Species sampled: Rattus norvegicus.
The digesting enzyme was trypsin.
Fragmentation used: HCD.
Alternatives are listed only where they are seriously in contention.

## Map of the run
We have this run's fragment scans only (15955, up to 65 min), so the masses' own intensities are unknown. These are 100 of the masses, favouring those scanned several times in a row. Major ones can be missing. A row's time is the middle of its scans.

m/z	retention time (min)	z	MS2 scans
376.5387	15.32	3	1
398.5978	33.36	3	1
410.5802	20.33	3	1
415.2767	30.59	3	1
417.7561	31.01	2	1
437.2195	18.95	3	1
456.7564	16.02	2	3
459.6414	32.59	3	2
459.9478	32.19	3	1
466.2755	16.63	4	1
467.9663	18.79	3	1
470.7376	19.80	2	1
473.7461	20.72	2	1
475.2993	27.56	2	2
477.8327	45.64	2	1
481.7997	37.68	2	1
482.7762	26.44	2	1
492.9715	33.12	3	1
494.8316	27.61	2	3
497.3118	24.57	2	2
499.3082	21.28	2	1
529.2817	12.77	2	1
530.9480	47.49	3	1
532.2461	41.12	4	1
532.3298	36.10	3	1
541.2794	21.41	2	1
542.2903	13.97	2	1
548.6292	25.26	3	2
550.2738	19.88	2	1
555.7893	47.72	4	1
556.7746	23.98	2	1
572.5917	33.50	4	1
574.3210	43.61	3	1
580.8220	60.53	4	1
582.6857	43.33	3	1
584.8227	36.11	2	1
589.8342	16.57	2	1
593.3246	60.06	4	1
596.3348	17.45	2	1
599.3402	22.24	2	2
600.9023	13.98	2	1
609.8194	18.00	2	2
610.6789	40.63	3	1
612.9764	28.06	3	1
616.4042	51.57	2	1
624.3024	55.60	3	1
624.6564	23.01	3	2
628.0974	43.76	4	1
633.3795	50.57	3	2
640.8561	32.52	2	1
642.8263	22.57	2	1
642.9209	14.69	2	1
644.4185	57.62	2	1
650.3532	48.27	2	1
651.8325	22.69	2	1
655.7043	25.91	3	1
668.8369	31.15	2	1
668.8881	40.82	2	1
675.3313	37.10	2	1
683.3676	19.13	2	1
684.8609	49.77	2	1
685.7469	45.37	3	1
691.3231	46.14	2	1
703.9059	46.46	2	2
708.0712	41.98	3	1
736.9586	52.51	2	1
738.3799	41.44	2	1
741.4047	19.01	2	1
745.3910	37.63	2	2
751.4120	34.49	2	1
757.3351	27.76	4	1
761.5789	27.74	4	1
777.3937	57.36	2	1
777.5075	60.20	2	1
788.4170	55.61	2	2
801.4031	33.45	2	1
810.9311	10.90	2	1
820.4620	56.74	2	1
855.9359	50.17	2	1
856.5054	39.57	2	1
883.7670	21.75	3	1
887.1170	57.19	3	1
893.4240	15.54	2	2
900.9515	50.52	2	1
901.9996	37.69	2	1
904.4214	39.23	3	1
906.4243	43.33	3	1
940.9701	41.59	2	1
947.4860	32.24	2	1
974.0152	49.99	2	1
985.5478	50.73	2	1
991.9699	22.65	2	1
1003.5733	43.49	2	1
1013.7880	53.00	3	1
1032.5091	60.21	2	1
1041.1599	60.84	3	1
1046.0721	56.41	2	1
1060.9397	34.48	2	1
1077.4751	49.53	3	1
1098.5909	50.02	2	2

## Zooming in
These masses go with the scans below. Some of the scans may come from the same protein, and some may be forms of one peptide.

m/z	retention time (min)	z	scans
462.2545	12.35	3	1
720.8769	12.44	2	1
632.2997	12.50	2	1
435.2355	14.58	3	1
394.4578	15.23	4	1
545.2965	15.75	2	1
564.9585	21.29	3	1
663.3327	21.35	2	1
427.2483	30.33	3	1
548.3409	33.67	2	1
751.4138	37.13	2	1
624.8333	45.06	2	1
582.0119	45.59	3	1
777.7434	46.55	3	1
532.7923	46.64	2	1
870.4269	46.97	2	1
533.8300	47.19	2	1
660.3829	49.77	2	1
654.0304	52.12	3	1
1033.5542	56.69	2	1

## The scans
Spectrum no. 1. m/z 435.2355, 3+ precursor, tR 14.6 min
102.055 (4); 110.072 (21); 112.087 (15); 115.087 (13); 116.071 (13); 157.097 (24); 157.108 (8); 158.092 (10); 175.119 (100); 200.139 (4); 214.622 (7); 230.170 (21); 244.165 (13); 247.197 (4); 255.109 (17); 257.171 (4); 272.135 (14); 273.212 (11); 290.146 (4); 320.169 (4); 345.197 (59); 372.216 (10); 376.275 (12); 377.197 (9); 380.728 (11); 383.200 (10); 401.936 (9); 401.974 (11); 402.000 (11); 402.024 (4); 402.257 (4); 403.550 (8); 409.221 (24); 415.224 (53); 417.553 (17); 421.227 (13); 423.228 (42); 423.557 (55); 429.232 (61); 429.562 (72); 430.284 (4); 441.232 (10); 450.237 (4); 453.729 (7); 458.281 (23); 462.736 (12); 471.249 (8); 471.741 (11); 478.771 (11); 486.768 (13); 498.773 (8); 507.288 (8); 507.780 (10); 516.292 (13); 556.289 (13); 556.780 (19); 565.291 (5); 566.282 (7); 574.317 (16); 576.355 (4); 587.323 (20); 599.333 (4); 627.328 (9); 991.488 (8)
Sequence: (tmt)-DLERDRDR (prob. 80%)
Peak labels:
175.12,y1+
290.15,y2+
345.20,b1+
458.28,b2+
587.32,b3+
372.22,b4++
507.78,b6++
565.29,b7++
157.11,y1-H2O+
158.09,y1-NH3+
272.14,y2-H2O+
214.62,y3-H2O++
471.25,y7-H2O++
471.74,y7-NH3++
498.77,b6-H2O++
556.29,b7-H2O++
556.78,b7-NH3++
430.28,a2+
429.23,prec-H2O+++
429.56,prec-NH3+++
102.06,E immonium
112.09,R-NH3 immonium
230.17,tag ion

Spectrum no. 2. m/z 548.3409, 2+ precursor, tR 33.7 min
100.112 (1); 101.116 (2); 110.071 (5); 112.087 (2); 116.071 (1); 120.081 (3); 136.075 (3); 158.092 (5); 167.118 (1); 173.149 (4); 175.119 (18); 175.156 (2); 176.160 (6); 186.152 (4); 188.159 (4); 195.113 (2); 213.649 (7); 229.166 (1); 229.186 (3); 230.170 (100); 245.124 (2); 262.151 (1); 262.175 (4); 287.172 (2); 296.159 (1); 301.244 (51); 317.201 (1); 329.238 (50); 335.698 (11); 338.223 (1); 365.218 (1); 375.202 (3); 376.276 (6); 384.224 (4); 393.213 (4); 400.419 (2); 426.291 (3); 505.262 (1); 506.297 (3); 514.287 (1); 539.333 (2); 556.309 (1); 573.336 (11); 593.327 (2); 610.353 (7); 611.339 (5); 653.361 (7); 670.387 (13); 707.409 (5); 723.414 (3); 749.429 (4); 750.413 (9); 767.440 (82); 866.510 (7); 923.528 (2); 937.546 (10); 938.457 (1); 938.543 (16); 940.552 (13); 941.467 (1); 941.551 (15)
Sequence: (tmt)-VPPPTLSR (prob. 70%)
Peak labels:
175.12,y1+
262.15,y2+
573.34,y5+
287.17,y5++
670.39,y6+
335.70,y6++
767.44,y7+
384.22,y7++
329.24,b1+
426.29,b2+
158.09,y1-NH3+
245.12,y2-NH3+
556.31,y5-NH3+
653.36,y6-NH3+
749.43,y7-H2O+
750.41,y7-NH3+
301.24,a1+
539.33,prec-H2O++
167.12,PP-CO internal
195.11,PP internal
296.16,PPT internal
393.21,PPPT internal
506.30,PPPTL internal
593.33,PPPTLS internal
112.09,R-NH3 immonium
230.17,tag ion

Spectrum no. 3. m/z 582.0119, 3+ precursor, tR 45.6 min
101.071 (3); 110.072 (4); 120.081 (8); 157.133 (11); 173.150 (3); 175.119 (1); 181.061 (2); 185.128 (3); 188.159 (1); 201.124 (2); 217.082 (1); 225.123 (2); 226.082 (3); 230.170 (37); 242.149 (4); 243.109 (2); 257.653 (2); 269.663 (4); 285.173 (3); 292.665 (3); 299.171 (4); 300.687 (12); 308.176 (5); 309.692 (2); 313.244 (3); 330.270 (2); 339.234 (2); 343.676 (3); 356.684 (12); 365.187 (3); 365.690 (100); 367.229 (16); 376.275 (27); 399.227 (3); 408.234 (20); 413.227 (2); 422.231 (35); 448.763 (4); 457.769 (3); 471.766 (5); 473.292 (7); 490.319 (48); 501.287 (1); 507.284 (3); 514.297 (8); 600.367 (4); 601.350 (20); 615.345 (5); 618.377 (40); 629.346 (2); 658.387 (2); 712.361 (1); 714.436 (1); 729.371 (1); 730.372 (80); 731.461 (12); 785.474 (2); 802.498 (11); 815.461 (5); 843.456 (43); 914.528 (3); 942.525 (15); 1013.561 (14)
Sequence: (tmt)-HFTDLVAIQNK(tmt) (prob. 99%)
Peak labels:
376.28,y1+
490.32,y2+
618.38,y3+
309.69,y3++
731.46,y4+
802.50,y5+
367.23,b1+
514.30,b2+
257.65,b2++
615.35,b3+
308.18,b3++
730.37,b4+
365.69,b4++
843.46,b5+
422.23,b5++
942.53,b6+
471.77,b6++
1013.56,b7+
507.28,b7++
473.29,y2-NH3+
600.37,y3-H2O+
601.35,y3-NH3+
714.44,y4-NH3+
785.47,y5-NH3+
299.17,b3-H2O++
712.36,b4-H2O+
356.68,b4-H2O++
413.23,b5-H2O++
339.23,a1+
815.46,a5+
914.53,a6+
157.13,AI-CO internal
185.13,AI internal
217.08,TD internal
242.15,IQ internal
243.11,QN internal
101.07,Q immonium
110.07,H immonium
120.08,F immonium
230.17,tag ion

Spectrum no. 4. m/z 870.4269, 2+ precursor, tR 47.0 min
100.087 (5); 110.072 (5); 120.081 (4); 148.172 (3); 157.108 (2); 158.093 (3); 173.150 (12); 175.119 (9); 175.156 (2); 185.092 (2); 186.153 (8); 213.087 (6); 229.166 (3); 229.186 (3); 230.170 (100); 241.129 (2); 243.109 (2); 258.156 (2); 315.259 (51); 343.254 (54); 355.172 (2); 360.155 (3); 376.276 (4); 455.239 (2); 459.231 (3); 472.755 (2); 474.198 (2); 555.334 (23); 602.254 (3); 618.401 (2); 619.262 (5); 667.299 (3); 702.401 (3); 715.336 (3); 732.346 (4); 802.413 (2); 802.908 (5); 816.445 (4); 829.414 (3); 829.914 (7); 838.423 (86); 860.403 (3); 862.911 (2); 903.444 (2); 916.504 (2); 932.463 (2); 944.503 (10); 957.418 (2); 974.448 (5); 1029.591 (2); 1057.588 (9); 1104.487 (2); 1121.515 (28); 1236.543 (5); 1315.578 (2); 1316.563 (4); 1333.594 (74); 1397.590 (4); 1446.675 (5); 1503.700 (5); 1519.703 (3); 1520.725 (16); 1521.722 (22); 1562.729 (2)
Sequence: (tmt)-LPDFNQIC(cam)SNM(ox)R (prob. 99%)
Peak labels:
175.12,y1+
1397.59,y11+
343.25,b1+
555.33,b3+
702.40,b4+
816.45,b5+
944.50,b6+
1057.59,b7+
157.11,y1-H2O+
158.09,y1-NH3+
258.16,y2-CH4SO+
459.23,y4-CH4SO+
619.26,y5-CH4SO+
732.35,y6-CH4SO+
860.40,y7-CH4SO+
974.45,y8-CH4SO+
1121.52,y9-CH4SO+
1236.54,y10-CH4SO+
1333.59,y11-CH4SO+
315.26,a1+
916.50,a6+
1029.59,a7+
838.42,prec-CH4SO++
360.16,PDF internal
474.20,PDFN internal
602.25,PDFNQ internal
715.34,PDFNQI internal
120.08,F immonium
230.17,tag ion

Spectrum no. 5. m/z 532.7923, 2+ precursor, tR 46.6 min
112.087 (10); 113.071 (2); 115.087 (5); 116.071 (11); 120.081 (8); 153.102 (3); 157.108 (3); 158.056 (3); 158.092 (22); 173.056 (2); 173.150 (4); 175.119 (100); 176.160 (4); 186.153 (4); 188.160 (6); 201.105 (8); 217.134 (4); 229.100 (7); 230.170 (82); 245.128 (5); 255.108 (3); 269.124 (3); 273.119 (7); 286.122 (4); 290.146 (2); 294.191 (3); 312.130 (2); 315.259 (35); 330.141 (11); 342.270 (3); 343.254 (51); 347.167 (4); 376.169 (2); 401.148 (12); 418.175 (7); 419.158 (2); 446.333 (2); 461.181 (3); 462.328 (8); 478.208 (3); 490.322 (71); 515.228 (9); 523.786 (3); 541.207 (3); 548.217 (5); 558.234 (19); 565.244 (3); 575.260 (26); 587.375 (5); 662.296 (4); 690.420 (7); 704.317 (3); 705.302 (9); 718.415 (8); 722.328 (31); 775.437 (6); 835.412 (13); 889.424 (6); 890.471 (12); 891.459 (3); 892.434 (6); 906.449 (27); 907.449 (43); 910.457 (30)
Sequence: (tmt)-IFPMGDR (prob. 99%)
Peak labels:
175.12,y1+
290.15,y2+
347.17,y3+
478.21,y4+
575.26,y5+
722.33,y6+
343.25,b1+
490.32,b2+
587.38,b3+
718.42,b4+
775.44,b5+
890.47,b6+
157.11,y1-H2O+
158.09,y1-NH3+
273.12,y2-NH3+
330.14,y3-NH3+
461.18,y4-NH3+
558.23,y5-NH3+
704.32,y6-H2O+
705.30,y6-NH3+
315.26,a1+
462.33,a2+
690.42,a4+
523.79,prec-H2O++
173.06,GD internal
201.11,PM-CO internal
217.13,FP-CO internal
229.10,PM internal
245.13,FP internal
286.12,PMG internal
376.17,FPM internal
401.15,PMGD internal
112.09,R-NH3 immonium
120.08,F immonium
230.17,tag ion

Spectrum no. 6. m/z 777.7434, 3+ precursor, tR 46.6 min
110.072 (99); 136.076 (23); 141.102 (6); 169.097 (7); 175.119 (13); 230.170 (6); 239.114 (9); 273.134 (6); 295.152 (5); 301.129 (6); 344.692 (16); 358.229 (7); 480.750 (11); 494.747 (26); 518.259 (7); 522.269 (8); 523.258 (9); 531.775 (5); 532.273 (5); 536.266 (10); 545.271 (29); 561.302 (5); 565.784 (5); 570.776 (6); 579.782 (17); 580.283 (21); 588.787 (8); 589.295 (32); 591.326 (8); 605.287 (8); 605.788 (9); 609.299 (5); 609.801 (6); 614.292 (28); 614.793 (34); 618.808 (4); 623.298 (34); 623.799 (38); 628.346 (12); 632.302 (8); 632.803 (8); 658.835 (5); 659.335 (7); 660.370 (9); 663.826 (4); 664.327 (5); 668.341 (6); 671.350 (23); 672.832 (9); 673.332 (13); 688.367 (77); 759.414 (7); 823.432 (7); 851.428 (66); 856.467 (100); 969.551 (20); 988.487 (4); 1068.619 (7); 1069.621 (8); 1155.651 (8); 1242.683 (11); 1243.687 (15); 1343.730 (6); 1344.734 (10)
Sequence: (tmt)-QC(cam)AVYHTSSVLPAPPFTAR (prob. 99%)
Peak labels:
175.12,y1+
591.33,y5+
344.69,y6++
759.41,y7+
856.47,y8+
969.55,y9+
1068.62,y10+
1155.65,y11+
1242.68,y12+
1343.73,y13+
358.23,b1+
518.26,b2+
589.30,b3+
688.37,b4+
851.43,b5+
988.49,b6+
494.75,b6++
545.27,b7++
588.79,b8++
632.30,b9++
536.27,b7-H2O++
579.78,b8-H2O++
623.30,b9-H2O++
672.83,b10-H2O++
561.30,a3+
660.37,a4+
823.43,a5+
141.10,PA-CO internal
169.10,PA internal
239.11,HT internal
273.13,YH-CO internal
301.13,YH internal
110.07,H immonium
136.08,Y immonium
230.17,tag ion
580.28,b8-H2O++ isotope
623.80,b9-H2O++ isotope
632.80,b9++ isotope
673.33,b10-H2O++ isotope
1069.62,y10+ isotope
1243.69,y12+ isotope
1344.73,y13+ isotope

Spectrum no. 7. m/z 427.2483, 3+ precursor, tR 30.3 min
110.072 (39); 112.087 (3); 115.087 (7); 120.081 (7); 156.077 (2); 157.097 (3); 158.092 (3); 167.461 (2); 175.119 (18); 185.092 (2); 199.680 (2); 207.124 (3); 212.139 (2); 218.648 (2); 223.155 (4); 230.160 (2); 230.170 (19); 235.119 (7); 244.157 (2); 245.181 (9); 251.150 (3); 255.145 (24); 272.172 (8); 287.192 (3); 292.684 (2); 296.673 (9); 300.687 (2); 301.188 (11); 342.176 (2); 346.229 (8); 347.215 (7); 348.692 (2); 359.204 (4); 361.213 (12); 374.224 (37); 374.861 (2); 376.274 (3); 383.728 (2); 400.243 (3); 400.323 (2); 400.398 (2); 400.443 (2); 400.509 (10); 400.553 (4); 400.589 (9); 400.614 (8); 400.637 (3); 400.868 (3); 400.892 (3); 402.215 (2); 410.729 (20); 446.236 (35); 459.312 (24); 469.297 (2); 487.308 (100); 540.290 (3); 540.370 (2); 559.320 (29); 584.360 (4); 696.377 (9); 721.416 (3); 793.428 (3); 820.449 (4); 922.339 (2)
Sequence: (tmt)-GSLPHISSPR (prob. 99%)
Peak labels:
175.12,y1+
272.17,y2+
359.20,y3+
446.24,y4+
559.32,y5+
696.38,y6+
348.69,y6++
793.43,y7+
287.19,b1+
374.22,b2+
487.31,b3+
584.36,b4+
721.42,b5+
361.21,b5++
158.09,y1-NH3+
255.15,y2-NH3+
342.18,y3-NH3+
469.30,b3-H2O+
346.23,a2+
459.31,a3+
157.10,SP-CO internal
185.09,SP internal
207.12,PH-CO internal
223.16,HI-CO internal
235.12,PH internal
251.15,HI internal
110.07,H immonium
112.09,R-NH3 immonium
230.17,tag ion

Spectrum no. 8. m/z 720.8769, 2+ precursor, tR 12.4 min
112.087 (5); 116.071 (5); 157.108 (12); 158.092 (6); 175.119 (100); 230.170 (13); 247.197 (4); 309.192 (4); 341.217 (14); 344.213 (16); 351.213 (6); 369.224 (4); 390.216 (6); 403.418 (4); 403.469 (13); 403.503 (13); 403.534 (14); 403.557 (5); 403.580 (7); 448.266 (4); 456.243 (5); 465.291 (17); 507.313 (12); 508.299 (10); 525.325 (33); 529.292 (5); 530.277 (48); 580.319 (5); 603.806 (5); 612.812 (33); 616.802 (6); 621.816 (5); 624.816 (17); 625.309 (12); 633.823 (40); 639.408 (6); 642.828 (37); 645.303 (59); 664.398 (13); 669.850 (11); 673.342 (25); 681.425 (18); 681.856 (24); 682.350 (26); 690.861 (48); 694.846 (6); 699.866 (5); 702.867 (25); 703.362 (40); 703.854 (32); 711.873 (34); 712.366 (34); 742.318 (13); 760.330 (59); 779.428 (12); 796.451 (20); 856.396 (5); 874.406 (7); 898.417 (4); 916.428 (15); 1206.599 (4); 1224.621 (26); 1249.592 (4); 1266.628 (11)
Sequence: (tmt)-NADDDRPPRR (prob. 99%)
Peak labels:
175.12,y1+
525.33,y4+
681.43,y5+
341.22,y5++
796.45,y6+
456.24,y7++
344.21,b1+
530.28,b3+
645.30,b4+
760.33,b5+
916.43,b6+
1266.63,b9+
633.82,b9++
157.11,y1-H2O+
158.09,y1-NH3+
507.31,y4-H2O+
508.30,y4-NH3+
664.40,y5-NH3+
779.43,y6-NH3+
390.22,y6-NH3++
742.32,b5-H2O+
898.42,b6-H2O+
624.82,b9-H2O++
625.31,b9-NH3++
711.87,prec-H2O++
712.37,prec-NH3++
351.21,RPP internal
112.09,R-NH3 immonium
230.17,tag ion

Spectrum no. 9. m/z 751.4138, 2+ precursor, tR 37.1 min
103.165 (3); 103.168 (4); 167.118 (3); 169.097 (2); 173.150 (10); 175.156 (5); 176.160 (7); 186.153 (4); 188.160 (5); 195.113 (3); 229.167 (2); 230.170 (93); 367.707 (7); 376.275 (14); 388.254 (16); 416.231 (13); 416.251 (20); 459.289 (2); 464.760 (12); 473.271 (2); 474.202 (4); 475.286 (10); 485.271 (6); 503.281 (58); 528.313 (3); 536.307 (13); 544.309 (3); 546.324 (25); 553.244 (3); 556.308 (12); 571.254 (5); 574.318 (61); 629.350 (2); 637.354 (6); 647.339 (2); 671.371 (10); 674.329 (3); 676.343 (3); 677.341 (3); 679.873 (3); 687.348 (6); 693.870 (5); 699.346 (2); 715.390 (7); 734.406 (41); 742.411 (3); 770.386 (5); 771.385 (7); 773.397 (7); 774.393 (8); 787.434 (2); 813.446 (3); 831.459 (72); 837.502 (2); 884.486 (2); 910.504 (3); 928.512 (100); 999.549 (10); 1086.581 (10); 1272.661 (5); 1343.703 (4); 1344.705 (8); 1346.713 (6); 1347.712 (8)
Sequence: (tmt)-WSAPPPTC(cam)K(tmt) (prob. 99%)
Peak labels:
376.28,y1+
536.31,y2+
637.35,y3+
734.41,y4+
367.71,y4++
831.46,y5+
416.23,y5++
928.51,y6+
464.76,y6++
999.55,y7+
1086.58,y8+
416.25,b1+
503.28,b2+
574.32,b3+
671.37,b4+
813.45,y5-H2O+
910.50,y6-H2O+
485.27,b2-H2O+
556.31,b3-H2O+
388.25,a1+
475.29,a2+
546.32,a3+
742.41,prec-H2O++
167.12,PP-CO internal
169.10,AP internal
195.11,PP internal
553.24,PPPTC(cam) internal
230.17,tag ion

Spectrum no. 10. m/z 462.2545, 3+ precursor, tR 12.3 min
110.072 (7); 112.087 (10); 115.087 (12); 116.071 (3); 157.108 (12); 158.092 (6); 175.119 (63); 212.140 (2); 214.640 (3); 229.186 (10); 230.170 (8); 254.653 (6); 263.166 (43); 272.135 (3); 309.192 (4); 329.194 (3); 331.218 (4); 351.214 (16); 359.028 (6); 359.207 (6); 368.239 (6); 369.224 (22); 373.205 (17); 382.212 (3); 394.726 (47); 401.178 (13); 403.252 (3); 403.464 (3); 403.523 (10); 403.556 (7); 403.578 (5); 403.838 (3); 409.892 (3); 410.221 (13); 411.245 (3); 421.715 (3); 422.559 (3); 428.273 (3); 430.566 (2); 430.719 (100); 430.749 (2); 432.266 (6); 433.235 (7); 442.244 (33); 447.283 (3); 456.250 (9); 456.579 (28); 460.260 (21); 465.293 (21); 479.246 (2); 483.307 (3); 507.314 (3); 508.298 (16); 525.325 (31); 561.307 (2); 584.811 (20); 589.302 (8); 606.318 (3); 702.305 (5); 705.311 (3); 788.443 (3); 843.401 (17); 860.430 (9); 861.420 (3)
Sequence: (tmt)-TEERDPPRR (prob. 99%)
Peak labels:
175.12,y1+
428.27,y3+
214.64,y3++
525.33,y4+
263.17,y4++
331.22,b1+
460.26,b2+
589.30,b3+
373.21,b4++
860.43,b5+
430.72,b5++
479.25,b6++
157.11,y1-H2O+
158.09,y1-NH3+
411.25,y3-NH3+
507.31,y4-H2O+
508.30,y4-NH3+
254.65,y4-NH3++
843.40,b5-NH3+
421.72,b5-H2O++
432.27,a2+
561.31,a3+
456.25,prec-H2O+++
456.58,prec-NH3+++
272.14,RD internal
351.21,PPR internal
401.18,ERD internal
112.09,R-NH3 immonium
230.17,tag ion

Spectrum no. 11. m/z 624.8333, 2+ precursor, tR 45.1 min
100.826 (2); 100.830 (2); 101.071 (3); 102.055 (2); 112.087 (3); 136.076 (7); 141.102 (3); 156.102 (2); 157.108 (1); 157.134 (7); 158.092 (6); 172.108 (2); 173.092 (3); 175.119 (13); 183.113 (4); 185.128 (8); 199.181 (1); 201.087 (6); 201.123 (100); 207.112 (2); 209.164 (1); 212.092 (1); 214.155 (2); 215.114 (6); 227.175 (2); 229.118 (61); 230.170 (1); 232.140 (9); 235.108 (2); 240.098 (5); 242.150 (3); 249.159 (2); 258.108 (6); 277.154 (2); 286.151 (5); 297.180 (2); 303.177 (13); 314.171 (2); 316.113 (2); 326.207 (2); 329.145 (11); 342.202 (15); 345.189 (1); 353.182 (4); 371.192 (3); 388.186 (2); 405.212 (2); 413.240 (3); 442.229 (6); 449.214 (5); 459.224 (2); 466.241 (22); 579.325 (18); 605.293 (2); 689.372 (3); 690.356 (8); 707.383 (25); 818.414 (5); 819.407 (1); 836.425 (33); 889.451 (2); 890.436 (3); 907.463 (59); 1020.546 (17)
Sequence: no peptide assigned

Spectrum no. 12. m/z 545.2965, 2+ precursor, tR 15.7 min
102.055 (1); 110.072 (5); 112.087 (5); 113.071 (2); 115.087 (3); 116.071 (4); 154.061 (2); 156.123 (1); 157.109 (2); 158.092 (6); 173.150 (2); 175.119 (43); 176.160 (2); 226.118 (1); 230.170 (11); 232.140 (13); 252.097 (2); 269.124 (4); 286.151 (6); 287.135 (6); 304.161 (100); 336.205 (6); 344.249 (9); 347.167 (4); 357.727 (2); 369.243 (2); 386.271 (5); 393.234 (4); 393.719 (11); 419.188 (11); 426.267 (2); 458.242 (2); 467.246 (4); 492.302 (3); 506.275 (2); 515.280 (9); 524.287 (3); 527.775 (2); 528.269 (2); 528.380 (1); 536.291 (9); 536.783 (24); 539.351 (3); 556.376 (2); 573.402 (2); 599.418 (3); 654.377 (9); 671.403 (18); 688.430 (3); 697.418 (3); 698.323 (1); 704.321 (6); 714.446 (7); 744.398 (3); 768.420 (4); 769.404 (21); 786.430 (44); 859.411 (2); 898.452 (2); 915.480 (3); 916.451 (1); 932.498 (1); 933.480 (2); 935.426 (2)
Sequence: (tmt)-RGLDDER (prob. 98%)
Peak labels:
175.12,y1+
304.16,y2+
419.19,y3+
704.32,y6+
386.27,b1+
556.38,b3+
671.40,b4+
336.21,b4++
786.43,b5+
393.72,b5++
915.48,b6+
458.24,b6++
157.11,y1-H2O+
158.09,y1-NH3+
286.15,y2-H2O+
287.14,y2-NH3+
426.27,b2-NH3+
539.35,b3-NH3+
654.38,b4-NH3+
768.42,b5-H2O+
769.40,b5-NH3+
898.45,b6-NH3+
528.38,a3+
536.29,prec-H2O++
536.78,prec-NH3++
102.06,E immonium
112.09,R-NH3 immonium
230.17,tag ion

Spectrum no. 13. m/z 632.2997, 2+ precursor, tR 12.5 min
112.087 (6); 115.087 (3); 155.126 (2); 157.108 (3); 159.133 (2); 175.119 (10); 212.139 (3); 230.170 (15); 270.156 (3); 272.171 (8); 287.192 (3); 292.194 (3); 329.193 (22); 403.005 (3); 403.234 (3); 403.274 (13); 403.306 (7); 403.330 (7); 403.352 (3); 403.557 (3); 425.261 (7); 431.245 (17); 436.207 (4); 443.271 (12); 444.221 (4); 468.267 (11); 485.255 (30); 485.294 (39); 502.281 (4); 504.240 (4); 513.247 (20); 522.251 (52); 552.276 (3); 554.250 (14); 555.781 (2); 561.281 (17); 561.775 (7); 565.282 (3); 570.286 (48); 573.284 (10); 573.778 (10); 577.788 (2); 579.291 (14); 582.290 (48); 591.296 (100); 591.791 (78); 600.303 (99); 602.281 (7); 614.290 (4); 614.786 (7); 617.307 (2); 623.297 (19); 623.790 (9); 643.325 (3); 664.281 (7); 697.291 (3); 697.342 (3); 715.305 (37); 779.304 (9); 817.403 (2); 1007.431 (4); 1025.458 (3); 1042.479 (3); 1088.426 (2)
Sequence: (tmt)-GM(ox)DDDRGPR (prob. 99%)
Peak labels:
175.12,y1+
272.17,y2+
329.19,y3+
485.29,y4+
287.19,b1+
664.28,b4+
779.30,b5+
157.11,y1-H2O+
468.27,y4-NH3+
697.34,y6-H2O+
485.26,b3-CH4SO+
715.31,b5-CH4SO+
600.30,prec-CH4SO++
623.30,prec-H2O++
623.79,prec-NH3++
112.09,R-NH3 immonium
230.17,tag ion

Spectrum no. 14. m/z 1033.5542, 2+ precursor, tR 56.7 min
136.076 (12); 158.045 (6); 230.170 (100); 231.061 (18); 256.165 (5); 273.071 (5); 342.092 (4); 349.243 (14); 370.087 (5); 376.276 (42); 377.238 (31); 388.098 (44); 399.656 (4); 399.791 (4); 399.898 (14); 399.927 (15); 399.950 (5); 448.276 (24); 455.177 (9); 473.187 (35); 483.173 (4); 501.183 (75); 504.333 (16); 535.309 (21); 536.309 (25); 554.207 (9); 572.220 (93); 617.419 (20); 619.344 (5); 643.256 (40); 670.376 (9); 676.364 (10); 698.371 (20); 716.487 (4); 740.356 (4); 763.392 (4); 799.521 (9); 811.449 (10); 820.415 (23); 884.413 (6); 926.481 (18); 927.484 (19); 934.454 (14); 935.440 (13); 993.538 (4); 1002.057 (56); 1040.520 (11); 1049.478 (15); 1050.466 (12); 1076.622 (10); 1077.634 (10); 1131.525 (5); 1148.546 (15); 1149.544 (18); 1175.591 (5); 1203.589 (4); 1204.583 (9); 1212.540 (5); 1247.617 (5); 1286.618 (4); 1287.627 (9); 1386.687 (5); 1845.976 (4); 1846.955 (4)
Sequence: (tmt)-FASYIDNYM(ox)VLQK(tmt) (prob. 99%)
Peak labels:
376.28,y1+
504.33,y2+
617.42,y3+
716.49,y4+
377.24,b1+
448.28,b2+
535.31,b3+
698.37,b4+
811.45,b5+
926.48,b6+
1040.52,b7+
1203.59,b8+
799.52,y5-CH4SO+
676.36,y9-NH3++
1286.62,b9-CH4SO+
349.24,a1+
670.38,a4+
1175.59,a8+
136.08,Y immonium
230.17,tag ion
927.48,b6+ isotope

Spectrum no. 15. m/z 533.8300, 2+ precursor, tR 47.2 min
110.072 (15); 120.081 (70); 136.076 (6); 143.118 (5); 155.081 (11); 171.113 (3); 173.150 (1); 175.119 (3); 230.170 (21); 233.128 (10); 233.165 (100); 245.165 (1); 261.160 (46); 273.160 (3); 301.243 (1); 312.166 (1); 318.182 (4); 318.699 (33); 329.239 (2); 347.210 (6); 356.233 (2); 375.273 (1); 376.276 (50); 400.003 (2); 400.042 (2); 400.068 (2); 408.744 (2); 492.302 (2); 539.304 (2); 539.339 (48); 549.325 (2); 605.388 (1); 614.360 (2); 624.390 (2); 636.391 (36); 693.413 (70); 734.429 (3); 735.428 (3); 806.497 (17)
Sequence: LFLGPYK(tmt) (prob. 99%)
Peak labels:
376.28,y1+
539.34,y2+
636.39,y3+
693.41,y4+
347.21,y4++
806.50,y5+
261.16,b2+
356.23,b3-H2O+
233.17,a2+
143.12,LG-CO internal
155.08,GP internal
171.11,LG internal
318.18,FLG internal
120.08,F immonium
136.08,Y immonium
230.17,tag ion

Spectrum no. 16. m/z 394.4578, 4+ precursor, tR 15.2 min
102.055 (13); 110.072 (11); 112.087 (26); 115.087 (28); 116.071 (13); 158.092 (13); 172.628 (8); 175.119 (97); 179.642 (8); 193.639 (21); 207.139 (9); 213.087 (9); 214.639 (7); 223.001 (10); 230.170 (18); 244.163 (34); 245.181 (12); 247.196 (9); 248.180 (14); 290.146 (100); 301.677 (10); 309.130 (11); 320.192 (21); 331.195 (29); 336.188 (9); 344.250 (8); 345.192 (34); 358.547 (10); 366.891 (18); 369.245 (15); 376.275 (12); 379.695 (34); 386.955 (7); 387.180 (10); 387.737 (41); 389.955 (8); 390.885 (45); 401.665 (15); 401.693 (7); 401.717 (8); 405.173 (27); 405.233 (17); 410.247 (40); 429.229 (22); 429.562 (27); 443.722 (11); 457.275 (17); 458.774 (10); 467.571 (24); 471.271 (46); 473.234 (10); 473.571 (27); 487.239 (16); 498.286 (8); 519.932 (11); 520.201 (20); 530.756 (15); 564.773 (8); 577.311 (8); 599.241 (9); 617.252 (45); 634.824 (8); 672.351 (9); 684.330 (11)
Sequence: (tmt)-RESSLRPDDDR (prob. 99%)
Peak labels:
175.12,y1+
290.15,y2+
405.17,y3+
520.20,y4+
617.25,y5+
309.13,y5++
387.18,y6++
443.72,y7++
487.24,y8++
530.76,y9++
193.64,b1++
301.68,b3++
345.19,b4++
320.19,b6+++
390.89,b8+++
429.23,b9+++
467.57,b10+++
158.09,y1-NH3+
599.24,y5-H2O+
498.29,b2-NH3+
672.35,b4-NH3+
336.19,b4-H2O++
471.27,b6-NH3++
577.31,b8-NH3++
634.82,b9-NH3++
389.96,prec-H2O++++
213.09,PD internal
102.06,E immonium
112.09,R-NH3 immonium
230.17,tag ion
429.56,b9+++ isotope

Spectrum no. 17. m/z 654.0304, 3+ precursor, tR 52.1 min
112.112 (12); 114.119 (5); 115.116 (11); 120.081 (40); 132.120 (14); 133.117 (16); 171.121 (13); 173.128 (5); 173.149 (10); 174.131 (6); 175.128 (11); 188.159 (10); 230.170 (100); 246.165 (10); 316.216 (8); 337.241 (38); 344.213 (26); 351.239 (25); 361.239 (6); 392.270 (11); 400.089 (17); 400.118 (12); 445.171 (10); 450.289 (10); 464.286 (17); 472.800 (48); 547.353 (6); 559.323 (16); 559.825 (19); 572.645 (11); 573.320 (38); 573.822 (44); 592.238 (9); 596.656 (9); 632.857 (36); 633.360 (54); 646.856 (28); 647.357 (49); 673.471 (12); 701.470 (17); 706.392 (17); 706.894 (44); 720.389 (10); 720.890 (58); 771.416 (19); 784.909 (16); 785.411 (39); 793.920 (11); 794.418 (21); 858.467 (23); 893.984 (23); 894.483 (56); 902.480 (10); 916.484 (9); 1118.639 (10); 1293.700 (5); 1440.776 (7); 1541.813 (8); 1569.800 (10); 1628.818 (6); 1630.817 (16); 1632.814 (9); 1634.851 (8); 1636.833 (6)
Sequence: unassigned

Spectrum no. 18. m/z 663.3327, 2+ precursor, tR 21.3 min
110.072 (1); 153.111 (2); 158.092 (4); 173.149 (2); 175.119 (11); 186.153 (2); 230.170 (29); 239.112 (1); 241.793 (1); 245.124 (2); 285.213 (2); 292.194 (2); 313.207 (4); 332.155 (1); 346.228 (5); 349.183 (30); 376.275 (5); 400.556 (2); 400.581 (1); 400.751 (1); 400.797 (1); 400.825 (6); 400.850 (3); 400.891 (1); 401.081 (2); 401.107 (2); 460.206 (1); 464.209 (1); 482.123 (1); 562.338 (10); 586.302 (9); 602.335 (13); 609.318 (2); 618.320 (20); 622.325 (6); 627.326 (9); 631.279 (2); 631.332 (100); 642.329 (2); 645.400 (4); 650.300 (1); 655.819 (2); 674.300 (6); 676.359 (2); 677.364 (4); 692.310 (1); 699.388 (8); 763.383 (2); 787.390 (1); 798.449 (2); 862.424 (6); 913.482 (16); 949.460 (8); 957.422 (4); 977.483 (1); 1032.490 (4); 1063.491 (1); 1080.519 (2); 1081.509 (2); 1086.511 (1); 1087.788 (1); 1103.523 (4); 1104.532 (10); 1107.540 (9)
Sequence: (tmt)-M(ox)SGEIVDSSR (prob. 99%)
Peak labels:
175.12,y1+
349.18,y3+
464.21,y4+
676.36,y6+
862.42,y8+
949.46,y9+
650.30,b4+
763.38,b5+
977.48,b7+
158.09,y1-NH3+
245.12,y2-NH3+
332.16,y3-NH3+
787.39,y7-H2O+
586.30,b4-CH4SO+
699.39,b5-CH4SO+
798.45,b6-CH4SO+
913.48,b7-CH4SO+
631.33,prec-CH4SO++
230.17,tag ion

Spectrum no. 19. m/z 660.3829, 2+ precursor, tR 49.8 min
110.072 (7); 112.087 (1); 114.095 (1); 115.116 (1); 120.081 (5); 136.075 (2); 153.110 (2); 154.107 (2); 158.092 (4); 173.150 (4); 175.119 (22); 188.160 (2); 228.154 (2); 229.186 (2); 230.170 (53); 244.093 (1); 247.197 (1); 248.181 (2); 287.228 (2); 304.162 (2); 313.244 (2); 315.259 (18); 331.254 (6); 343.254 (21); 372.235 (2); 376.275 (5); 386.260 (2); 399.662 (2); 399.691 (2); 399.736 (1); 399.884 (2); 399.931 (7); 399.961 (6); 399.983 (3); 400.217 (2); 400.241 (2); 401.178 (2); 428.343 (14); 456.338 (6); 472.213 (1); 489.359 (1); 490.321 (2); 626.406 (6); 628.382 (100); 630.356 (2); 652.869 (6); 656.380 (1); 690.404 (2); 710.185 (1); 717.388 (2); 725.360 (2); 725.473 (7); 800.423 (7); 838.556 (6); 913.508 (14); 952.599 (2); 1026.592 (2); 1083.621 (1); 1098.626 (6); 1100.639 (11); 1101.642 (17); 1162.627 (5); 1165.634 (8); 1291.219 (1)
Sequence: (tmt)-IIM(ox)SVLNER (prob. 99%)
Peak labels:
175.12,y1+
304.16,y2+
630.36,y5+
717.39,y6+
343.25,b1+
456.34,b2+
690.40,b4+
158.09,y1-NH3+
401.18,y3-NH3+
800.42,y7-CH4SO+
913.51,y8-CH4SO+
626.41,b4-CH4SO+
725.47,b5-CH4SO+
838.56,b6-CH4SO+
952.60,b7-CH4SO+
315.26,a1+
428.34,a2+
628.38,prec-CH4SO++
112.09,R-NH3 immonium
230.17,tag ion

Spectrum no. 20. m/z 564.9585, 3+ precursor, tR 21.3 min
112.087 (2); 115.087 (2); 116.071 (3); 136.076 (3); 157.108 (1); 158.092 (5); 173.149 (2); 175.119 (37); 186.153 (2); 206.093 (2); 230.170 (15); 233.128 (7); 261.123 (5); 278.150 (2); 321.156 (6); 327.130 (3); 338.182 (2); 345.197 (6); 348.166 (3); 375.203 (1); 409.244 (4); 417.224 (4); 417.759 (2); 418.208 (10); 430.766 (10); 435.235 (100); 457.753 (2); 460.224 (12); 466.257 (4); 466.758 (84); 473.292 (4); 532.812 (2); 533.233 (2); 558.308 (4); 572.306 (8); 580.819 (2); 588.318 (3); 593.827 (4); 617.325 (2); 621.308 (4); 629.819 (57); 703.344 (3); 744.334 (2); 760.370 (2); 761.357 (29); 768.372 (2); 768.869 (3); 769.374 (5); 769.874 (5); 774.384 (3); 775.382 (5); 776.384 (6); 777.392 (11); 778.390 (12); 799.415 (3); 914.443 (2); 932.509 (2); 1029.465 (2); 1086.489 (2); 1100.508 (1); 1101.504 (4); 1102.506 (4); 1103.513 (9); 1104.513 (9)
Sequence: (tmt)-DDK(tmt)DPNDPYR (prob. 99%)
Peak labels:
175.12,y1+
338.18,y2+
435.24,y3+
761.36,y6+
617.33,y8++
345.20,b1+
460.22,b2+
409.24,b3++
932.51,b4+
466.76,b4++
572.31,b6++
629.82,b7++
157.11,y1-H2O+
158.09,y1-NH3+
321.16,y2-NH3+
417.22,y3-H2O+
418.21,y3-NH3+
533.23,y4-NH3+
744.33,y6-NH3+
457.75,b4-H2O++
621.31,b7-NH3++
233.13,PY-CO internal
261.12,PY internal
327.13,DPN internal
473.29,DK(tmt) internal
588.32,DK(tmt)D internal
112.09,R-NH3 immonium
136.08,Y immonium
230.17,tag ion

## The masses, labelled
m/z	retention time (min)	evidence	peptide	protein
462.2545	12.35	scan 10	(tmt)-TEERDPPRR	Eif3a
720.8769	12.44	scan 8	(tmt)-NADDDRPPRR	Eif3a
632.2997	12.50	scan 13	(tmt)-GM(ox)DDDRGPR	Eif3a
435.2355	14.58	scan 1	(tmt)-DLERDRDR (uncertain)	Eif3a, if the peptide is right
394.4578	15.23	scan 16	(tmt)-RESSLRPDDDR	Eif3a
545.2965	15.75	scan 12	(tmt)-RGLDDER	Eif3a
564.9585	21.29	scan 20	(tmt)-DDK(tmt)DPNDPYR	Ap3d1
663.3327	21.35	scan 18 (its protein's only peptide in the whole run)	(tmt)-M(ox)SGEIVDSSR	Mki67 (rests on one peptide)
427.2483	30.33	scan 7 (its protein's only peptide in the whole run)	(tmt)-GSLPHISSPR	Mpdz (rests on one peptide)
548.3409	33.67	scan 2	(tmt)-VPPPTLSR (uncertain)	Eif3a, if the peptide is right
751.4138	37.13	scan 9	(tmt)-WSAPPPTC(cam)K(tmt)	Selp
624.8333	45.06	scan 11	not assigned	-
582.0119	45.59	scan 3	(tmt)-HFTDLVAIQNK(tmt)	Selp
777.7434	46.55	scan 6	(tmt)-QC(cam)AVYHTSSVLPAPPFTAR	Siae
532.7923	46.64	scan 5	(tmt)-IFPMGDR	Psmb3
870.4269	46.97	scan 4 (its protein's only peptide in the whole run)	(tmt)-LPDFNQIC(cam)SNM(ox)R	Pmpcb (rests on one peptide)
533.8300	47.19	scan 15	LFLGPYK(tmt)	Oga
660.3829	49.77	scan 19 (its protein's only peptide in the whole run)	(tmt)-IIM(ox)SVLNER	Complement C2 (A0A8J8YKQ8) (rests on one peptide)
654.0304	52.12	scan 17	not assigned	-
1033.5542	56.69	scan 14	(tmt)-FASYIDNYM(ox)VLQK(tmt)	Siae

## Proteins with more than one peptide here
- Scans 3 and 9: 2 peptides of P-selectin (Selp, P98106). These scans cover residues 63-73 and 560-568 of its 768 residues.
- Scans 6 and 14: 2 peptides of Sialate O-acetylesterase (Siae, P82450). These scans cover residues 28-40 and 518-536 of its 542 residues.
- Scans 8, 10, 12, 13 and 16: 5 peptides of Eukaryotic translation initiation factor 3 subunit A (Eif3a, Q1JU68). These scans cover residues 946-956, 991-1000, 1030-1036, 1051-1059 and 1295-1303 of its 1354 residues. Scans 1 and 2 may belong here too.